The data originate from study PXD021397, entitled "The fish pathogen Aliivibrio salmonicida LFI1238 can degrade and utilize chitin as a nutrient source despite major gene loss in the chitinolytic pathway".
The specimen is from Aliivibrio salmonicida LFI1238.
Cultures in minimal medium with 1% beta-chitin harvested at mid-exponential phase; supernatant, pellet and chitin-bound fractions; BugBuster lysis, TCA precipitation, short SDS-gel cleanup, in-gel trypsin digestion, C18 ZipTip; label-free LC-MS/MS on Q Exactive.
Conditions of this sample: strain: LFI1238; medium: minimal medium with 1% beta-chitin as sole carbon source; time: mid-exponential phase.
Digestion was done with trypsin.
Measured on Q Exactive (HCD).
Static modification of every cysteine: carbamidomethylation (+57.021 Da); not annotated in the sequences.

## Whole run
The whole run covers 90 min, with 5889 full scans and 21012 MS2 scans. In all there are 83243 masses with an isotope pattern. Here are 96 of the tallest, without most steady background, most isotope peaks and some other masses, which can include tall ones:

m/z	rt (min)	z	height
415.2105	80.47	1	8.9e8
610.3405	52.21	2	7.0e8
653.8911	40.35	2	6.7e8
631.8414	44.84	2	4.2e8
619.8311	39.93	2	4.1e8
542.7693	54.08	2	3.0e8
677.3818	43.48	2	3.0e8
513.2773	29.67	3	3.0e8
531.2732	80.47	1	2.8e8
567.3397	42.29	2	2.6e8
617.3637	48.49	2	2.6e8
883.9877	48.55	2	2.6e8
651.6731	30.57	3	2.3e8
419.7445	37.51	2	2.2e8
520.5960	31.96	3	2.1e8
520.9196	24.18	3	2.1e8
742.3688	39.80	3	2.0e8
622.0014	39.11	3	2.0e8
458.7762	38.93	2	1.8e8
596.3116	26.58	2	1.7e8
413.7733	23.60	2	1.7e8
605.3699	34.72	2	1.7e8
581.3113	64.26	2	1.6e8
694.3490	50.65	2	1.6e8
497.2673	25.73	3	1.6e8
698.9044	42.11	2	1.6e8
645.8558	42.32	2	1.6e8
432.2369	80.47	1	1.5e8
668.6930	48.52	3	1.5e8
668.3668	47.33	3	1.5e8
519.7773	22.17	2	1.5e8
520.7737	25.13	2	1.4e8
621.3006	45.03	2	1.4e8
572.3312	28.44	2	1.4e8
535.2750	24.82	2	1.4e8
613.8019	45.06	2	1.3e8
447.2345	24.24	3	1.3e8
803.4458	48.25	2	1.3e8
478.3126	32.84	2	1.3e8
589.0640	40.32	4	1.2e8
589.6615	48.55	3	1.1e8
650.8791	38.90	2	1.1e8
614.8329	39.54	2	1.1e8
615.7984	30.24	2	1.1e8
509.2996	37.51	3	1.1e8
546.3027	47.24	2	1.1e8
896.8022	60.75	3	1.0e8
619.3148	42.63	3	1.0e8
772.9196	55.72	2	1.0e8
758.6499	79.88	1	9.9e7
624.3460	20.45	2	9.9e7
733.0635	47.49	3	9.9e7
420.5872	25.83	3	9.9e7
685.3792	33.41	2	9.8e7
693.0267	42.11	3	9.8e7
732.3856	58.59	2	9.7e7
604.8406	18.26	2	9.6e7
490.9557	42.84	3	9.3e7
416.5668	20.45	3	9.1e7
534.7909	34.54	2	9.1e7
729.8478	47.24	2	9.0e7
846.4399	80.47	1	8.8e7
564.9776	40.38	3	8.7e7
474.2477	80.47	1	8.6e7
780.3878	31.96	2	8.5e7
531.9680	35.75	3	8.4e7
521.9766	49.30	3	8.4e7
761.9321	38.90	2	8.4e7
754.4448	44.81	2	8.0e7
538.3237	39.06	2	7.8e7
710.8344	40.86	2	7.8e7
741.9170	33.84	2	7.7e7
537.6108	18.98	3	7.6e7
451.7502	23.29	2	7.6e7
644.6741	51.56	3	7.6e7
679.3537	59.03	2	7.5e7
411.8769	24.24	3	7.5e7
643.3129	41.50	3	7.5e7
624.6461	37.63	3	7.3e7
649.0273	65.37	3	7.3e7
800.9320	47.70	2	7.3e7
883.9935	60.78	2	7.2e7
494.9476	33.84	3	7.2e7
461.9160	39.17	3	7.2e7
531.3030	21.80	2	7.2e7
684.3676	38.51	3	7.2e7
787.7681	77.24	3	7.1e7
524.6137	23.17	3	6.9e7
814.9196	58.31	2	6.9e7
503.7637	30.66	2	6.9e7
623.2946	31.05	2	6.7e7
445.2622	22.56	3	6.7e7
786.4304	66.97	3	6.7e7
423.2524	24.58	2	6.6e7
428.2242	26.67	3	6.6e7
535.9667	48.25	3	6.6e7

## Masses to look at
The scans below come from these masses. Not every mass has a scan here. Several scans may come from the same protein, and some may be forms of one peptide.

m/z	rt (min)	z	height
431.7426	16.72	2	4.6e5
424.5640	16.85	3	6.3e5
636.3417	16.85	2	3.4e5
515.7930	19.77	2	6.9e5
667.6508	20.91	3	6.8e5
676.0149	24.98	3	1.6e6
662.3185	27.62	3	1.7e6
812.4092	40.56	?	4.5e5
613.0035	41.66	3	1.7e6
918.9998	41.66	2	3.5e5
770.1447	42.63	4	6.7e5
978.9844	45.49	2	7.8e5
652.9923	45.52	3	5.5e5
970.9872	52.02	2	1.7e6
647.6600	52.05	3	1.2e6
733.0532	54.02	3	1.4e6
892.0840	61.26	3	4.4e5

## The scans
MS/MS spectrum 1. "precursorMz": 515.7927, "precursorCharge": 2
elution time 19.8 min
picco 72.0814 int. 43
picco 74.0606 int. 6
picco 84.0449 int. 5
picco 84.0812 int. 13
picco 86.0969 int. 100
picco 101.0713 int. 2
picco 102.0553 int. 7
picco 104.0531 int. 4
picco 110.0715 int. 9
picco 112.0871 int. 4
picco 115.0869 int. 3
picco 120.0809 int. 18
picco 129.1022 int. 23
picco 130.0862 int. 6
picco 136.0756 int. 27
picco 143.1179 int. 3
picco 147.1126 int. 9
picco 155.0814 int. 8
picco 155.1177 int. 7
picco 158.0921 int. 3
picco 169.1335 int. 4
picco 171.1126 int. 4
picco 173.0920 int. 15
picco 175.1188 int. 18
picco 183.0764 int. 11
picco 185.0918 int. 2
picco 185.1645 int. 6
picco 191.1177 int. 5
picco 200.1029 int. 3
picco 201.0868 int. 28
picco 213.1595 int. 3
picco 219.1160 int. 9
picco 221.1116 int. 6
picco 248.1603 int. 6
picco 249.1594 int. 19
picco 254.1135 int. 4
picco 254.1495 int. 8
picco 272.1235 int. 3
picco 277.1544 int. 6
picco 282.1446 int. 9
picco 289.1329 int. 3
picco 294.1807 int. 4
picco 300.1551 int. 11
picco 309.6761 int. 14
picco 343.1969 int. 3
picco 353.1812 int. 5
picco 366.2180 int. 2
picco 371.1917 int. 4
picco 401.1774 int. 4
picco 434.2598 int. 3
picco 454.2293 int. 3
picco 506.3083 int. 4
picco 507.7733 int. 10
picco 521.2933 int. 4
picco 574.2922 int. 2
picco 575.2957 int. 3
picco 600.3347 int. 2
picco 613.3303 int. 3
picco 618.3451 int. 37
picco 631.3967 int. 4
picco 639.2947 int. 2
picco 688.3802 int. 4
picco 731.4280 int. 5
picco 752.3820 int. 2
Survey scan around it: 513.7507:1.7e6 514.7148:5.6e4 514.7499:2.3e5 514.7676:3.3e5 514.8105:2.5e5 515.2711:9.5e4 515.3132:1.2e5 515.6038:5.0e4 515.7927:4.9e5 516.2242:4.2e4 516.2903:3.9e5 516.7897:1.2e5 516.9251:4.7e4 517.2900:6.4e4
Labelled peaks: 72.0814: immonium V; 74.0606: immonium T; 84.0449: immonium E-H2O; 84.0812: immonium K-NH3; 86.0969: immonium L/I; 102.0553: a1; 129.1022: y1-H2O; 130.0862: y1-NH3; 143.1179: internal AV-CO; 147.1126: y1; 171.1126: internal AV; 173.0920: a2; 183.0764: b2-H2O; 185.0918: internal PS; 185.1645: internal VL-CO; 201.0868: b2; 213.1595: internal VL; 248.1603: y2; 254.1135: internal PSS-H2O; 272.1235: internal PSS; 282.1446: b3-H2O; 300.1551: b3; 309.6761: y6^2; 366.2180: y7^2; 371.1917: internal PSSV; 434.2598: y4; 521.2933: y5; 600.3347: y6-H2O; 618.3451: y6; 731.4280: y7
Best candidate: EAVLPSSVTK
Certainty: almost certain
Protein: Transketolase (tktA, B6ERE1)

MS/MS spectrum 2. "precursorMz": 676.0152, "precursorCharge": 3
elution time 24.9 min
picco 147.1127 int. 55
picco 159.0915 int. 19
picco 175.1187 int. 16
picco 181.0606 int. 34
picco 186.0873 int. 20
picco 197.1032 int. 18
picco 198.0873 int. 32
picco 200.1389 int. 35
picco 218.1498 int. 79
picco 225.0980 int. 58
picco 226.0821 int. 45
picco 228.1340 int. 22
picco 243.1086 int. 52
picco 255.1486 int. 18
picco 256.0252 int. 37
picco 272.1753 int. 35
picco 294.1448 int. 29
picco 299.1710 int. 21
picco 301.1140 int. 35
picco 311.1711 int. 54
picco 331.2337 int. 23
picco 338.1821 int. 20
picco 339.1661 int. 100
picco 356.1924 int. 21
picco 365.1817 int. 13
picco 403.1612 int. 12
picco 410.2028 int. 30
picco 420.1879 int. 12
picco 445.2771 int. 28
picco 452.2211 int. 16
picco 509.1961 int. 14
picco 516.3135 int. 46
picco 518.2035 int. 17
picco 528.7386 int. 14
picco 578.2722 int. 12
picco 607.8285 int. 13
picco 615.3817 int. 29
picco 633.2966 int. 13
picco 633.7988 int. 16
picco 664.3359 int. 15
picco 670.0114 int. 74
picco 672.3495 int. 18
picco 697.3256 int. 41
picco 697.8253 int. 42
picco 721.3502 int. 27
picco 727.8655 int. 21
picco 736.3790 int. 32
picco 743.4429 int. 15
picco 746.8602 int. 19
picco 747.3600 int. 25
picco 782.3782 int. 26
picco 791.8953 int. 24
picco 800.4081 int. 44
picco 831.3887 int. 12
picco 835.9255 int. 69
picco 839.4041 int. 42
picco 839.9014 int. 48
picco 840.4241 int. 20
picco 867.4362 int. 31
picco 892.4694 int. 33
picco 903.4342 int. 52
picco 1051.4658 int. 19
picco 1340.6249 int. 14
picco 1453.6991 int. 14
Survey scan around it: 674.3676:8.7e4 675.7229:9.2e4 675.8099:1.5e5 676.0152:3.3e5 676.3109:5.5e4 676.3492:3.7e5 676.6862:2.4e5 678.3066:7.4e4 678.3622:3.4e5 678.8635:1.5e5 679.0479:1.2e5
Labelled peaks: 147.1127: y1; 186.0873: internal AN; 200.1389: y2-H2O; 218.1498: y2; 225.0980: b2-H2O; 226.0821: b2-NH3; 228.1340: internal NL; 243.1086: b2; 299.1710: internal NLA; 331.2337: y3; 338.1821: b3-H2O; 339.1661: b3-NH3; 356.1924: b3; 410.2028: b4-NH3; 445.2771: y4; 516.3135: y5; 607.8285: y11^2; 615.3817: y6; 633.2966: b11-H2O^2; 633.7988: b11-H2O^2 M+1; 670.0114: parent-H2O^3; 672.3495: y12^2; 697.3256: b12-H2O^2; 697.8253: b12-H2O^2 M+1; 727.8655: y13-NH3^2; 736.3790: y13^2; 743.4429: y7; 746.8602: b13-H2O^2; 747.3600: b13-H2O^2 M+1; 782.3782: b14-H2O^2; 791.8953: y14-NH3^2; 800.4081: y14^2; 835.9255: y15^2; 839.4041: b15-H2O^2; 839.9014: b15-H2O^2 M+1; 892.4694: y16^2
Best candidate: QNLAQQERDAEQVANIAK
Certainty: almost certain
Protein: Transketolase (tktA, B6ERE1)

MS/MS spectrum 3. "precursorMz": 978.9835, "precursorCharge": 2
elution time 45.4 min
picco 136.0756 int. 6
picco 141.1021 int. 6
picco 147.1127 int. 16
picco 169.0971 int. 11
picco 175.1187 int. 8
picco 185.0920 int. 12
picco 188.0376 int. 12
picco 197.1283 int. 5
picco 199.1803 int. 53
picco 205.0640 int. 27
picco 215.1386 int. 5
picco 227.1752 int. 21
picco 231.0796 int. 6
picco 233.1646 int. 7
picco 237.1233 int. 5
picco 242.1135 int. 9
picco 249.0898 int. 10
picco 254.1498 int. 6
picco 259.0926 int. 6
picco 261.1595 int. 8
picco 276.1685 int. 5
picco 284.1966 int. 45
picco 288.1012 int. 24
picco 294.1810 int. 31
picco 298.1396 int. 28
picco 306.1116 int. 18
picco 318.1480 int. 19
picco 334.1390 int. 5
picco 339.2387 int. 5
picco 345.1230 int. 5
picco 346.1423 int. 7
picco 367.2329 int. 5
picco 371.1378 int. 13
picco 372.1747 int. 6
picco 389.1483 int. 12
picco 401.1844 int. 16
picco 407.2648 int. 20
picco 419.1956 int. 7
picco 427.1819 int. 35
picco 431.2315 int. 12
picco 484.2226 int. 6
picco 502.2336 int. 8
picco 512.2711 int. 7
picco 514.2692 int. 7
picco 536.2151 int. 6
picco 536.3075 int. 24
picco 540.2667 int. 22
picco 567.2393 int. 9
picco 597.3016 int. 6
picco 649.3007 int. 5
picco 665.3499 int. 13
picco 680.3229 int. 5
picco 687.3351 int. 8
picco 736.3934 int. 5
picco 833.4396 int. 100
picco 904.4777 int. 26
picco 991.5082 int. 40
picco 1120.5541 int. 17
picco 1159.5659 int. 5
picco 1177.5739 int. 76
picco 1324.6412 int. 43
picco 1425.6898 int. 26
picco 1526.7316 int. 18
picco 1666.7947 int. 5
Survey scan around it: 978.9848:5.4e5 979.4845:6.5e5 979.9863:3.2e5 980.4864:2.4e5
Labelled peaks: 141.1021: internal AP-CO; 147.1127: y1; 169.0971: internal AP; 199.1803: a2; 205.0640: internal GM(ox); 227.1752: b2; 231.0796: internal M(ox)T-H2O; 233.1646: internal LF-CO; 249.0898: internal M(ox)T; 259.0926: internal EE; 261.1595: internal LF; 276.1685: y2-H2O; 284.1966: b3; 288.1012: internal GM(ox)T-H2O; 294.1810: y2; 298.1396: internal PAE; 306.1116: internal GM(ox)T; 318.1480: internal IGM(ox); 334.1390: internal FGE; 367.2329: b4-CH4SO; 372.1747: internal EEL; 407.2648: y3; 419.1956: internal IGM(ox)T; 427.1819: internal PAEE; 431.2315: b4; 514.2692: b5-H2O; 536.3075: y4; 540.2667: internal PAEEL; 665.3499: y5; 687.3351: internal PAEELF; 736.3934: y6; 833.4396: y7; 904.4777: y8; 991.5082: y9; 1120.5541: y10; 1159.5659: y11-H2O; 1177.5739: y11; 1324.6412: y12; 1425.6898: y13; 1526.7316: y14; 1666.7947: y16-CH4SO
Best candidate: IIGM(ox)TTFGESAPAEELFK
Certainty: almost certain
Protein: Transketolase (tktA, B6ERE1)

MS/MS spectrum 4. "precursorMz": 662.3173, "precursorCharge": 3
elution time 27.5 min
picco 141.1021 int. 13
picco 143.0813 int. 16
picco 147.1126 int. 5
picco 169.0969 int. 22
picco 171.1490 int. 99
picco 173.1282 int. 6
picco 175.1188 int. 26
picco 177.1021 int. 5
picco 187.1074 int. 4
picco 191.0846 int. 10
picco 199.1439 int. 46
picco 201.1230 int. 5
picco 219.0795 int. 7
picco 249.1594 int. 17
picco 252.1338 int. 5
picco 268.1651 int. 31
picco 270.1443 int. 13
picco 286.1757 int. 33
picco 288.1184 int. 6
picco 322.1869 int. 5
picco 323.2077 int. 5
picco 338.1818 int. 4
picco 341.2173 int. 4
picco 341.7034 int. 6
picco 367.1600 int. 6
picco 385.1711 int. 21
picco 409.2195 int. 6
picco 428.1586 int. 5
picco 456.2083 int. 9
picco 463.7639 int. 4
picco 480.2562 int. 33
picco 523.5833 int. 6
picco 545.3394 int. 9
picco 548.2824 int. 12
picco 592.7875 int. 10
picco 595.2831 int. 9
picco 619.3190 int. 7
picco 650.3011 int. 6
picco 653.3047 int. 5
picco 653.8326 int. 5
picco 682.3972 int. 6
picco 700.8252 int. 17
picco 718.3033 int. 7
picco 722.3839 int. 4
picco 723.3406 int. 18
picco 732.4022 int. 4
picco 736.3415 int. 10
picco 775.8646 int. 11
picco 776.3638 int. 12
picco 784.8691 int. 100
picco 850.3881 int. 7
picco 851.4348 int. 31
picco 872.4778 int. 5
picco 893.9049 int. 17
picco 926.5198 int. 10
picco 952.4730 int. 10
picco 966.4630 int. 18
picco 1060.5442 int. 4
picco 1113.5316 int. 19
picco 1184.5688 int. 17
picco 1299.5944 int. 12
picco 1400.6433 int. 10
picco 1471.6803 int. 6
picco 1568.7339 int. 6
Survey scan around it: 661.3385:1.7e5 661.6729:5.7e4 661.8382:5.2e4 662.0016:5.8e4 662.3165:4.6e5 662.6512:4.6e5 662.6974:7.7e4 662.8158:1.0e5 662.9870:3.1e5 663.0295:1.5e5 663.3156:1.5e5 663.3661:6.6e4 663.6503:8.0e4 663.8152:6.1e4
Labelled peaks: 141.1021: internal PA-CO; 143.0813: internal AA; 169.0969: internal PA; 171.1490: a2; 175.1188: y1; 187.1074: internal VS; 191.0846: internal SM-CO; 199.1439: b2; 219.0795: internal SM; 252.1338: internal PAT-H2O; 268.1651: b3-H2O; 270.1443: internal PAT; 286.1757: b3; 288.1184: internal ATD; 338.1818: y2; 385.1711: internal PATD; 409.2195: y3; 456.2083: internal PATDA; 480.2562: y4; 592.7875: y10^2; 595.2831: y5; 650.3011: y11^2; 700.8252: y12^2; 723.3406: y6; 736.3415: y13^2; 775.8646: y14-H2O^2; 776.3638: y14-NH3^2; 784.8691: y14^2; 850.3881: y15^2; 851.4348: y7; 893.9049: y16^2; 966.4630: y8; 1113.5316: y9; 1184.5688: y10; 1299.5944: y11; 1400.6433: y12; 1471.6803: y13; 1568.7339: y14
Best candidate: VVSMPATDAFDKQDAAYR
Certainty: almost certain
Protein: Transketolase (tktA, B6ERE1)
Another precursor seems to contribute: RAISLTTETSPFHSIAVR, charge 3, m/z 662.70; its peaks: 545.3394: y5; 682.3972: y6; 872.4778: b8; 926.5198: y8

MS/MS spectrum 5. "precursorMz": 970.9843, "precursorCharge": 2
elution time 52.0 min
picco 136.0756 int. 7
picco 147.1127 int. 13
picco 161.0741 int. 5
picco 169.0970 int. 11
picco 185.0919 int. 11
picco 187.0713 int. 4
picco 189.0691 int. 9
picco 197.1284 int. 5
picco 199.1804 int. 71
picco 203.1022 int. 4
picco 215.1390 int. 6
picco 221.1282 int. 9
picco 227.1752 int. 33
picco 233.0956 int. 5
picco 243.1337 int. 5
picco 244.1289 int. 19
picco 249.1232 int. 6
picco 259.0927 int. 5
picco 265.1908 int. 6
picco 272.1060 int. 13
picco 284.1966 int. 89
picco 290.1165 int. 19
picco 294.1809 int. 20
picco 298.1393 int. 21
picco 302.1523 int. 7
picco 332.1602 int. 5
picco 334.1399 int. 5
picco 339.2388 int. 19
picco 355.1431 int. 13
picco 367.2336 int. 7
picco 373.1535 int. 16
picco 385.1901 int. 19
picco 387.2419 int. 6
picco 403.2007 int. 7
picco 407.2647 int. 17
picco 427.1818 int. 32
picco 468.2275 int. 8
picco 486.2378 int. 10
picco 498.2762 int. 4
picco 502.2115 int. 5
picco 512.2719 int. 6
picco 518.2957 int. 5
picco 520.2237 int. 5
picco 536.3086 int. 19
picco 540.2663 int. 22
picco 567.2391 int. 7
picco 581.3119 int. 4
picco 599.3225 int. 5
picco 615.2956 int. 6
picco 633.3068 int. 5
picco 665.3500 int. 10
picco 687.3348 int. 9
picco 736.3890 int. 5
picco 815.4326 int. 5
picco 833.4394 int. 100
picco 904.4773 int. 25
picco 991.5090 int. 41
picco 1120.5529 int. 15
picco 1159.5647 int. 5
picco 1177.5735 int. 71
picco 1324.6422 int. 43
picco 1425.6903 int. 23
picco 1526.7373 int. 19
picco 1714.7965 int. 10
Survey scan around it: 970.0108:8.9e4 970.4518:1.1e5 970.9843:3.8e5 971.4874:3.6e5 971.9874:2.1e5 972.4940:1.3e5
Against scan 3, the neutral mass is about 16.00 Da lighter. Shared peaks include scan 3's y7, y8, y9, y10, y11, y12, y13 and y14.
Labelled peaks: 147.1127: y1; 161.0741: internal GM-CO; 169.0970: internal AP; 185.0919: internal TT-H2O; 187.0713: internal GE; 189.0691: internal GM; 199.1804: a2; 203.1022: internal TT; 215.1390: internal EL-CO; 221.1282: internal TF-CO; 227.1752: b2; 233.0956: internal MT; 243.1337: internal EL; 249.1232: internal TF; 259.0927: internal EE; 272.1060: internal GMT-H2O; 284.1966: b3; 290.1165: internal GMT; 294.1809: y2; 298.1393: internal PAE; 302.1523: internal IGM; 334.1399: internal FGE; 403.2007: internal IGMT; 407.2647: y3; 427.1818: internal PAEE; 498.2762: b5-H2O; 518.2957: y4-H2O; 536.3086: y4; 540.2663: internal PAEEL; 599.3225: b6-H2O; 665.3500: y5; 687.3348: internal PAEELF; 736.3890: y6; 815.4326: y7-H2O; 833.4394: y7; 904.4773: y8; 991.5090: y9; 1120.5529: y10; 1159.5647: y11-H2O; 1177.5735: y11; 1324.6422: y12; 1425.6903: y13; 1526.7373: y14; 1714.7965: y16
Best candidate: IIGMTTFGESAPAEELFK
Certainty: almost certain
Protein: Transketolase (tktA, B6ERE1)

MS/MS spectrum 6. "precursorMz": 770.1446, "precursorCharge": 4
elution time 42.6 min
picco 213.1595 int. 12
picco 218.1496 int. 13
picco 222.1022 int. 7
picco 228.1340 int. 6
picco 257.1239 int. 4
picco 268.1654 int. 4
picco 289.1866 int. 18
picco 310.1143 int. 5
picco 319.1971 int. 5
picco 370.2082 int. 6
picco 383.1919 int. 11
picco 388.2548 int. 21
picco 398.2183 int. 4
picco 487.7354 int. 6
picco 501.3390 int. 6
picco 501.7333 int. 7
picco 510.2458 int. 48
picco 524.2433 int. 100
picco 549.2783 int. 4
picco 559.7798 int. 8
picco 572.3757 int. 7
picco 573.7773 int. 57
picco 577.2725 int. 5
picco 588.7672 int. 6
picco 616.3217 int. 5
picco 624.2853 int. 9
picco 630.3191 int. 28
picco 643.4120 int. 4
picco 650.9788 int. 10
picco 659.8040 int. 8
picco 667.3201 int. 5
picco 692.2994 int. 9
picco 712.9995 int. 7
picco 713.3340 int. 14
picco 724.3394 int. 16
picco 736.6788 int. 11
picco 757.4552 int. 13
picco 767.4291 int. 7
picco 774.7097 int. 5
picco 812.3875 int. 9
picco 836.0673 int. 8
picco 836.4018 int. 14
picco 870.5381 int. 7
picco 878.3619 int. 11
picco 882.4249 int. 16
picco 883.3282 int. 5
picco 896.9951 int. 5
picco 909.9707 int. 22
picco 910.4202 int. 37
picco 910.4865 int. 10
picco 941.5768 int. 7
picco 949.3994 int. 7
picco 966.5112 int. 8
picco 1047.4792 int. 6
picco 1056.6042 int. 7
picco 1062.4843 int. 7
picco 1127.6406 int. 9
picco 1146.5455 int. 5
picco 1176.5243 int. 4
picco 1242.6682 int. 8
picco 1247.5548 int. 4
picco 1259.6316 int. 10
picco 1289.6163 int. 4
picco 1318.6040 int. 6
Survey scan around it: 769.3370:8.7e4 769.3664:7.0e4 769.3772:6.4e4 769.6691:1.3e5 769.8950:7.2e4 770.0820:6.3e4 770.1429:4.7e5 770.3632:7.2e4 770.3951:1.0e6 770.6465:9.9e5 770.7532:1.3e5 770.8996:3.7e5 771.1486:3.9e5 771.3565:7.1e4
Labelled peaks: 213.1595: internal VI; 218.1496: y2; 228.1340: internal IN; 257.1239: internal NAA; 268.1654: internal PAV; 289.1866: y3; 310.1143: internal DGH; 370.2082: internal AINA; 383.1919: internal PAVD; 388.2548: y4; 501.3390: y5; 524.2433: b8^2; 572.3757: y6; 573.7773: b9^2; 577.2725: internal PAVDGH; 630.3191: b10^2; 643.4120: y7; 650.9788: b17^3; 667.3201: b5; 712.9995: b19^3; 713.3340: b19^3 M+1; 724.3394: b6; 736.6788: b20^3; 757.4552: y8; 812.3875: b22^3; 836.0673: b23^3; 836.4018: b23^3 M+1; 870.5381: y9; 882.4249: a7; 909.9707: y19^2; 910.4202: b7; 941.5768: y10; 966.5112: y20^2; 1047.4792: b8; 1056.6042: y11; 1127.6406: y12; 1146.5455: b9; 1242.6682: y13; 1259.6316: b10
Best candidate: RFEAYGWHVIPAVDGHDADAINAAIVAAK
Certainty: almost certain
Protein: Transketolase (tktA, B6ERE1)

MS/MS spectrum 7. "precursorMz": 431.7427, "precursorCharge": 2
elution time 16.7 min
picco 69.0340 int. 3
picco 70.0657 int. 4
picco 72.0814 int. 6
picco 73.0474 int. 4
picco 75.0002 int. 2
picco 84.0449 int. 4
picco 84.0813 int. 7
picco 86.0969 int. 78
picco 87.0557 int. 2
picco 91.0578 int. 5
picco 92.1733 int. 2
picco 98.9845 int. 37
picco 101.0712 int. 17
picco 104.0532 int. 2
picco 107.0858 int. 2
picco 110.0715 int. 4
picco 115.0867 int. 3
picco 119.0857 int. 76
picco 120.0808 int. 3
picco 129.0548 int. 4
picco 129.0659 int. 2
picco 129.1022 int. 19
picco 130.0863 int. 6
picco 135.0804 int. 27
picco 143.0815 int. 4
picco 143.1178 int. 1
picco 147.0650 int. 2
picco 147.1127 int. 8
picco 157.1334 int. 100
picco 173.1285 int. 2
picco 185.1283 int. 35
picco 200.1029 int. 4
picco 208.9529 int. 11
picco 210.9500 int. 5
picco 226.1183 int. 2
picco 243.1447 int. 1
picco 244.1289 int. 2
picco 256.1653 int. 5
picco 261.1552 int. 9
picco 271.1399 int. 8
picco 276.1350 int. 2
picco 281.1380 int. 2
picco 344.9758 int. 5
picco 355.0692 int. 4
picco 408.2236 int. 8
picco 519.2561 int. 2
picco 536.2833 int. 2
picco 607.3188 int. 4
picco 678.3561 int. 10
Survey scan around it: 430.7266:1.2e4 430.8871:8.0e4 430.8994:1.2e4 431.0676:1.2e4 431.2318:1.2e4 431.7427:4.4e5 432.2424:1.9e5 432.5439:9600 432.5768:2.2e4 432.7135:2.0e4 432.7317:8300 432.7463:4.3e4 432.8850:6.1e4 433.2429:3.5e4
Labelled peaks: 84.0449: immonium Q-NH3; 84.0813: immonium K-NH3; 86.0969: immonium L/I; 87.0557: immonium N; 101.0712: immonium Q; 115.0867: internal AA-CO; 120.0808: immonium F; 129.1022: y1-H2O; 130.0863: y1-NH3; 143.0815: internal AA; 147.1127: y1; 157.1334: a2; 185.1283: b2; 200.1029: internal AQ; 243.1447: y2-H2O; 244.1289: y2-NH3; 256.1653: b3; 261.1552: y2; 271.1399: internal AAQ; 276.1350: internal QF; 408.2236: y3; 519.2561: y4-NH3; 536.2833: y4; 607.3188: y5; 678.3561: y6
Best candidate: ALAAQFNK
Certainty: almost certain
Protein: Transketolase (tktA, B6ERE1)

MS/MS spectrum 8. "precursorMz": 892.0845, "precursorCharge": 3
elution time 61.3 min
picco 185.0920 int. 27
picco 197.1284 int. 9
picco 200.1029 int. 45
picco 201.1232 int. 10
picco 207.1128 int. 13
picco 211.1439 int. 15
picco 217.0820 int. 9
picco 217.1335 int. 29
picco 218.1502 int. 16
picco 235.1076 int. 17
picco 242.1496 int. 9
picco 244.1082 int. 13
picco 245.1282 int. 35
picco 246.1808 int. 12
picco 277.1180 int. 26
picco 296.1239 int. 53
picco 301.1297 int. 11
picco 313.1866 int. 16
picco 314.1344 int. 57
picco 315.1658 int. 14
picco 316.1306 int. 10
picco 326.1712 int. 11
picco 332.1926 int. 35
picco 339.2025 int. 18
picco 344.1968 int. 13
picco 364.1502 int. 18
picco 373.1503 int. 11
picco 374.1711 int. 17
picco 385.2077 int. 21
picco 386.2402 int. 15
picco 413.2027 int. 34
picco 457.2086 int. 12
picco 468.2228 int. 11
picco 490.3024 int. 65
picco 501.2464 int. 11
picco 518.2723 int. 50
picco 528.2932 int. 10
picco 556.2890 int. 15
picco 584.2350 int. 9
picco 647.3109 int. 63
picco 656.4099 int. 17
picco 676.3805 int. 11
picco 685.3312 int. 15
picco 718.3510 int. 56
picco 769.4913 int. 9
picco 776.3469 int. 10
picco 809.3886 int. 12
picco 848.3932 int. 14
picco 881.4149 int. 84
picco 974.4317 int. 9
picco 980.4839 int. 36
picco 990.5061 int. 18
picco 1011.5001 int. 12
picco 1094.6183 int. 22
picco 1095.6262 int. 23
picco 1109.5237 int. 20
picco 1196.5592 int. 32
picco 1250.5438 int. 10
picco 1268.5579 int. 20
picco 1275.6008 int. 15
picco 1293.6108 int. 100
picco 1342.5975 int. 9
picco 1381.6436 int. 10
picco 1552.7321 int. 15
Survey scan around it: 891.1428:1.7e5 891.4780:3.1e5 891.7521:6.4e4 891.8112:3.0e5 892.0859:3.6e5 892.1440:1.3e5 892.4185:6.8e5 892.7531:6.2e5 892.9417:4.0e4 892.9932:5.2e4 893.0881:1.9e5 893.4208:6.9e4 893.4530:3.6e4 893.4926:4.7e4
Labelled peaks: 185.0920: internal PS; 200.1029: b2; 201.1232: y2-NH3; 207.1128: internal SF-CO; 211.1439: internal IP; 217.0820: internal SE; 218.1502: y2; 235.1076: internal SF; 242.1496: internal QL; 244.1082: internal GW; 277.1180: internal FE; 296.1239: internal PSE-H2O; 301.1297: internal WN; 313.1866: b3; 314.1344: internal PSE; 315.1658: y3-NH3; 316.1306: internal WE; 332.1926: y3; 364.1502: internal SFE; 373.1503: internal GWE; 413.2027: internal PSEV; 501.2464: y4-NH3; 518.2723: y4; 528.2932: a5; 556.2890: b5; 647.3109: y5; 685.3312: b6; 718.3510: y6; 848.3932: b7; 881.4149: y7; 974.4317: b9-H2O; 980.4839: y8; 1109.5237: y9; 1196.5592: y10; 1250.5438: b11-H2O; 1268.5579: b11; 1275.6008: y11-H2O; 1293.6108: y11; 1381.6436: b12
Best candidate: AQLGWEYGSFEIPSEVYAEWNAK
Certainty: almost certain
Protein: Transketolase (tktA, B6ERE1)
Another precursor seems to contribute: KSGLPLQLAGEPFETIENAWPFVK, charge 3, m/z 891.14; its peaks: 246.1808: y2; 386.2402: b4; 490.3024: y4; 676.3805: y5; 990.5061: y8; 1094.6183: b11

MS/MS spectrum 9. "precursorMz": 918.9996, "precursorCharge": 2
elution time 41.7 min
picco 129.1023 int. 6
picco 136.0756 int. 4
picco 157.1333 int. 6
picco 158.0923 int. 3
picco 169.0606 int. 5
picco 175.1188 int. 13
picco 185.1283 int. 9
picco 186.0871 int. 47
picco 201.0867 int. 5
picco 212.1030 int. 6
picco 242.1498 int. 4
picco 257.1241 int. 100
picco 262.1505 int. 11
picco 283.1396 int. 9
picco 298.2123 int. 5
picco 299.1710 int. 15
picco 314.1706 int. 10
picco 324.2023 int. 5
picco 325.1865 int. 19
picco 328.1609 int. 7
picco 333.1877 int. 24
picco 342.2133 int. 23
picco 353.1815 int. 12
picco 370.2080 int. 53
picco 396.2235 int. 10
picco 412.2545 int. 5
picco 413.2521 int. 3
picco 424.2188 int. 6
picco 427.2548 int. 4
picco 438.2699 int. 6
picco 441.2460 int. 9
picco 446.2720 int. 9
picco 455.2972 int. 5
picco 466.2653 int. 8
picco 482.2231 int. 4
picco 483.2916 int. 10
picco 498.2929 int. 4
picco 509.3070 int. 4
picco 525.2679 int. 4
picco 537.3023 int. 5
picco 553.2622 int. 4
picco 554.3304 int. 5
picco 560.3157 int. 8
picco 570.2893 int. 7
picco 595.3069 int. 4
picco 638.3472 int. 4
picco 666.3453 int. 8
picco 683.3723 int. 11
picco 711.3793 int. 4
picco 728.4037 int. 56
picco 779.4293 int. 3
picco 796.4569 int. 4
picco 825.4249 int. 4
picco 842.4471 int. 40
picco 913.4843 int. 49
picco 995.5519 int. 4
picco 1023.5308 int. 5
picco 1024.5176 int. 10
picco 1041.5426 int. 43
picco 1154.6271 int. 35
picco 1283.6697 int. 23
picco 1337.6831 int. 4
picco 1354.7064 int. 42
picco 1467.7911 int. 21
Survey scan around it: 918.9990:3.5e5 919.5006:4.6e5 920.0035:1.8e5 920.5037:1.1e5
Labelled peaks: 157.1333: internal AI-CO; 158.0923: a2; 169.0606: b2-NH3; 175.1188: y1; 185.1283: internal AI; 186.0871: b2; 201.0867: internal AE; 212.1030: internal NP; 242.1498: internal LQ; 257.1241: b3; 262.1505: y2; 283.1396: internal ANP; 298.2123: internal AII; 299.1710: internal NAI; 314.1706: internal IAE; 333.1877: y3; 342.2133: a4; 353.1815: b4-NH3; 370.2080: b4; 396.2235: internal PANI; 412.2545: internal NAII; 427.2548: internal IIAE; 446.2720: y4; 455.2972: a5; 466.2653: b5-NH3; 483.2916: b5; 537.3023: b6-NH3; 554.3304: b6; 560.3157: y5; 666.3453: b7-NH3; 683.3723: b7; 711.3793: y7-NH3; 728.4037: y7; 779.4293: b8-NH3; 796.4569: b8; 825.4249: y8-NH3; 842.4471: y8; 913.4843: y9; 995.5519: b10; 1023.5308: y10-H2O; 1024.5176: y10-NH3; 1041.5426: y10; 1154.6271: y11; 1283.6697: y12; 1337.6831: y13-NH3; 1354.7064: y13; 1467.7911: y14
Best candidate: ANAIIAELQANPANIASR
Certainty: almost certain
Protein: Transketolase (tktA, B6ERE1)

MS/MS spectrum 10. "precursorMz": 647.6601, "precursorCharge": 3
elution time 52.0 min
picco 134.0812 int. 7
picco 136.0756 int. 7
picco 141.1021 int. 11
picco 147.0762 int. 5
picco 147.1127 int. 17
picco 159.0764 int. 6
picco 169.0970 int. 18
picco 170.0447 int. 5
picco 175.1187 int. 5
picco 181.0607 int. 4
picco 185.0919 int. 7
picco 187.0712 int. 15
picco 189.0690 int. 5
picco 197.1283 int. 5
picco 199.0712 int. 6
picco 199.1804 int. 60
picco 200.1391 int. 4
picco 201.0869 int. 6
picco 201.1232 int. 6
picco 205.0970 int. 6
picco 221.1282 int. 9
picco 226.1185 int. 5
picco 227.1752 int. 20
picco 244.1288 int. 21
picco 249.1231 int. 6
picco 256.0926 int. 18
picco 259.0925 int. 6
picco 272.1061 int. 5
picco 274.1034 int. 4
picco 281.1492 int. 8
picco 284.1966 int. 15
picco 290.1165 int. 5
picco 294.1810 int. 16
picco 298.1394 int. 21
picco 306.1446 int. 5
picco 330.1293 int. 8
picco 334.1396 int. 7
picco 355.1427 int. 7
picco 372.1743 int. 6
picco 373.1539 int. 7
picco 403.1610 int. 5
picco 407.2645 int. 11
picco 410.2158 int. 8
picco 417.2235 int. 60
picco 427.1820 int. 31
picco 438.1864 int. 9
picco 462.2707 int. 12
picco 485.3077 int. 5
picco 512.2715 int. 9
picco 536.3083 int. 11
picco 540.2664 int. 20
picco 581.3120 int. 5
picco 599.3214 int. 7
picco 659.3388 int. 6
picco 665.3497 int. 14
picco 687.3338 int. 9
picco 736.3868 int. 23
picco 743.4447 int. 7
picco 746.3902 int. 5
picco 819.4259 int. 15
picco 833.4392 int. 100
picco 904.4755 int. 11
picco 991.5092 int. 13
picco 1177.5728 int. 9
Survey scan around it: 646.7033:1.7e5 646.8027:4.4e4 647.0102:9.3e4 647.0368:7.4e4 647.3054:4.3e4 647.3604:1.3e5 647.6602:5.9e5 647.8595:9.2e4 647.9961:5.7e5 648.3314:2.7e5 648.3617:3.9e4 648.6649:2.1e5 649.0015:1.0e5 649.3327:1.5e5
The same neutral mass as scan 5, in a different charge state and at about the same time. The peaks in common include scan 5's y3, y4, y5, y6, y7, y8, y9 and y11.
Labelled peaks: 141.1021: internal AP-CO; 147.1127: y1; 159.0764: internal SA; 169.0970: internal AP; 187.0712: internal GE; 189.0690: internal GM; 199.1804: a2; 201.0869: internal AE; 205.0970: internal FG; 221.1282: internal TF-CO; 227.1752: b2; 249.1231: internal TF; 256.0926: internal GES-H2O; 259.0925: internal EE; 272.1061: internal GMT-H2O; 274.1034: internal GES; 284.1966: b3; 290.1165: internal GMT; 294.1810: y2; 298.1394: internal PAE; 306.1446: internal TFG; 330.1293: internal AEE; 334.1396: internal FGE; 372.1743: internal EEL; 407.2645: y3; 417.2235: y7^2; 427.1820: internal PAEE; 536.3083: y4; 540.2664: internal PAEEL; 599.3214: b6-H2O; 665.3497: y5; 687.3338: internal PAEELF; 736.3868: y6; 746.3902: b7-H2O; 833.4392: y7; 904.4755: y8; 991.5092: y9; 1177.5728: y11
Best candidate: IIGMTTFGESAPAEELFK
Certainty: almost certain
Protein: Transketolase (tktA, B6ERE1)

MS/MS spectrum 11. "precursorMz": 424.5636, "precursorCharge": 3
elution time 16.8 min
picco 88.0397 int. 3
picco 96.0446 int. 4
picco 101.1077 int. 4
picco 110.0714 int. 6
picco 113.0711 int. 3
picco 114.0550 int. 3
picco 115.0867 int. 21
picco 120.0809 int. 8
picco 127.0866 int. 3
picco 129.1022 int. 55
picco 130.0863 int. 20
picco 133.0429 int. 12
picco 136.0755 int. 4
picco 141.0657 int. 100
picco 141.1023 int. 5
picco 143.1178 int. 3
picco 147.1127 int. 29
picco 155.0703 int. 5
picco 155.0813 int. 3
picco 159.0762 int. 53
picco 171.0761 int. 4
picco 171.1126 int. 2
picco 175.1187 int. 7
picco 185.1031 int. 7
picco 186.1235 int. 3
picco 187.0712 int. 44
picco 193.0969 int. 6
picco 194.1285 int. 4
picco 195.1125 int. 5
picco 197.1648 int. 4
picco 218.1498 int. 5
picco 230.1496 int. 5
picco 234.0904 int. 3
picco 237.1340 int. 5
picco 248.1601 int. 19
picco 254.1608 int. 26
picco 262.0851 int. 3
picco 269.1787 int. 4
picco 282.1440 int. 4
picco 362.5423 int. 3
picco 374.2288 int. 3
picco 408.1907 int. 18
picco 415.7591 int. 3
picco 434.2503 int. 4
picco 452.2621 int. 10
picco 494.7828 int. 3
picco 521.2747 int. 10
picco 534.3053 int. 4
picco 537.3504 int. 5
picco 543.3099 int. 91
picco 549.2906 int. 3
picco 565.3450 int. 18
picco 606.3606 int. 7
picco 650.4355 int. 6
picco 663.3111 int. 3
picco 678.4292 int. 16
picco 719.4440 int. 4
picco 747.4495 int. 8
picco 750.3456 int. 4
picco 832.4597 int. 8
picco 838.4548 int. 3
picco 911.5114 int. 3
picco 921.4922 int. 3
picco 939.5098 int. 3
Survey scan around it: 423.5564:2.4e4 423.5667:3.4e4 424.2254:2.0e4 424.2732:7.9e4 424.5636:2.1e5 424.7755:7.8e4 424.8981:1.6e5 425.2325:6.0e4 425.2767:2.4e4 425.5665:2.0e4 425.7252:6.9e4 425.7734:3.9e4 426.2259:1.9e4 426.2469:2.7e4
Labelled peaks: 88.0397: immonium D; 101.1077: immonium K; 129.1022: y1-H2O; 130.0863: y1-NH3; 133.0429: immonium C(cam); 147.1127: y1; 159.0762: a2; 187.0712: b2; 230.1496: y2-H2O; 234.0904: internal CT-CO; 248.1601: y2; 254.1608: internal PR; 262.0851: internal CT; 362.5423: y9^3; 408.1907: y3; 452.2621: internal PRPT; 494.7828: y8^2; 521.2747: y4; 534.3053: y9-H2O^2; 543.3099: y9^2; 565.3450: internal PRPTL; 678.4292: internal PRPTLI; 832.4597: y7
Best candidate: ADPRPTLICTK
Certainty: almost certain
Protein: Transketolase (tktA, B6ERE1)

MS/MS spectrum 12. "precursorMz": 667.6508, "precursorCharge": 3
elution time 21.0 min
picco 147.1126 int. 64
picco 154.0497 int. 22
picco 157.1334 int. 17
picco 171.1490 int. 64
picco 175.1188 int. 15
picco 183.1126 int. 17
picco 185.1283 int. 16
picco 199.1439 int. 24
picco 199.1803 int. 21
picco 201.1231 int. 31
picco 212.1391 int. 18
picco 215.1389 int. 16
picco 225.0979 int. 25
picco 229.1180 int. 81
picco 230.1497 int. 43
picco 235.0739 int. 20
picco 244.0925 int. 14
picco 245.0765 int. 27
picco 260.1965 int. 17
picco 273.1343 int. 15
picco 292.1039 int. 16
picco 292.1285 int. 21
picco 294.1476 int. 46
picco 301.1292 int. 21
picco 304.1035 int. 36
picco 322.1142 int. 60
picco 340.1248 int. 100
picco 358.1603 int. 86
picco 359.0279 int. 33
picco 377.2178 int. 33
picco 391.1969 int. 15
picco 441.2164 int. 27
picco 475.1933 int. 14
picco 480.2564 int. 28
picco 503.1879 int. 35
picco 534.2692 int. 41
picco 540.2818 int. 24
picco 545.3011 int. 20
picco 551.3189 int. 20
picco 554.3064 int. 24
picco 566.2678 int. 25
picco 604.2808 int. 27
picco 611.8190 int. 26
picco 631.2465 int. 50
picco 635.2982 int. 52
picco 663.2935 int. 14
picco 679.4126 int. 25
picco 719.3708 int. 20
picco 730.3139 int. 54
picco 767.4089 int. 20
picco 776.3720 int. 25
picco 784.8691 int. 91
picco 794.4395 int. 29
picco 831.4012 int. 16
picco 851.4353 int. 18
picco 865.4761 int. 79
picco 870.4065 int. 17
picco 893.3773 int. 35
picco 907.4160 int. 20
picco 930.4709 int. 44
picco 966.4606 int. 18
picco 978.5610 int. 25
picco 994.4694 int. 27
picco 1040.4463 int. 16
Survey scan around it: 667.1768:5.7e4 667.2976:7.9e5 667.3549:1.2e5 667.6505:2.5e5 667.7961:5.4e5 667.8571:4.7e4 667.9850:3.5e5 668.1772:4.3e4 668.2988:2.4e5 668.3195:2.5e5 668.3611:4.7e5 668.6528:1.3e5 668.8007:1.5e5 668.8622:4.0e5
Against scan 4, the neutral mass is about 16.00 Da heavier. The peaks in common include scan 4's b2, y1, y4, y7, y8 and y14^2.
Labelled peaks: 171.1490: a2; 175.1188: y1; 199.1439: b2; 480.2564: y4; 784.8691: y14^2; 851.4353: y7; 870.4065: b9-H2O; 966.4606: y8
Best candidate: VVSM(ox)PATDAFDKQDAAYR
Certainty: highly likely
Protein: Transketolase (tktA, B6ERE1)
Another precursor seems to contribute: DSHYQVYFM(ox)K, charge 2, m/z 667.30; its peaks: 147.1126: y1; 294.1476: y2; 340.1248: b3; 441.2164: y3; 503.1879: b4; 604.2808: y4; 631.2465: b5; 730.3139: b6; 831.4012: y6; 893.3773: b7; 994.4694: y7; 1040.4463: b8

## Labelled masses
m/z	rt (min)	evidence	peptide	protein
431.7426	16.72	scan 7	ALAAQFNK	tktA
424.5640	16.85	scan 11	ADPRPTLICTK	tktA
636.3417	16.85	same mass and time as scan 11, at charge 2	ADPRPTLICTK	tktA
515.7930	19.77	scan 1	EAVLPSSVTK	tktA
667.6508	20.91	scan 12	VVSM(ox)PATDAFDKQDAAYR	tktA
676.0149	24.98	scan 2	QNLAQQERDAEQVANIAK	tktA
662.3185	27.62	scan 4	VVSMPATDAFDKQDAAYR	tktA
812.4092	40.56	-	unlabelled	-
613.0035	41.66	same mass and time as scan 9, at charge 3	ANAIIAELQANPANIASR	tktA
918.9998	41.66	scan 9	ANAIIAELQANPANIASR	tktA
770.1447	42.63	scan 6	RFEAYGWHVIPAVDGHDADAINAAIVAAK	tktA
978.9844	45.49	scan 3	IIGM(ox)TTFGESAPAEELFK	tktA
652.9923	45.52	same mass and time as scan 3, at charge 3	IIGM(ox)TTFGESAPAEELFK	tktA
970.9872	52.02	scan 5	IIGMTTFGESAPAEELFK	tktA
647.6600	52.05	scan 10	IIGMTTFGESAPAEELFK	tktA
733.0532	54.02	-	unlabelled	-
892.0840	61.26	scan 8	AQLGWEYGSFEIPSEVYAEWNAK	tktA

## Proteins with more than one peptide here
- Scans 1, 2, 3, 4, 5, 6, 7, 8, 9, 10, 11 and 12: 9 peptides of Transketolase (tktA, B6ERE1). These scans cover residues 131-138, 203-242, 273-295, 339-356, 520-537, 579-606 and 628-645 of its 663 residues.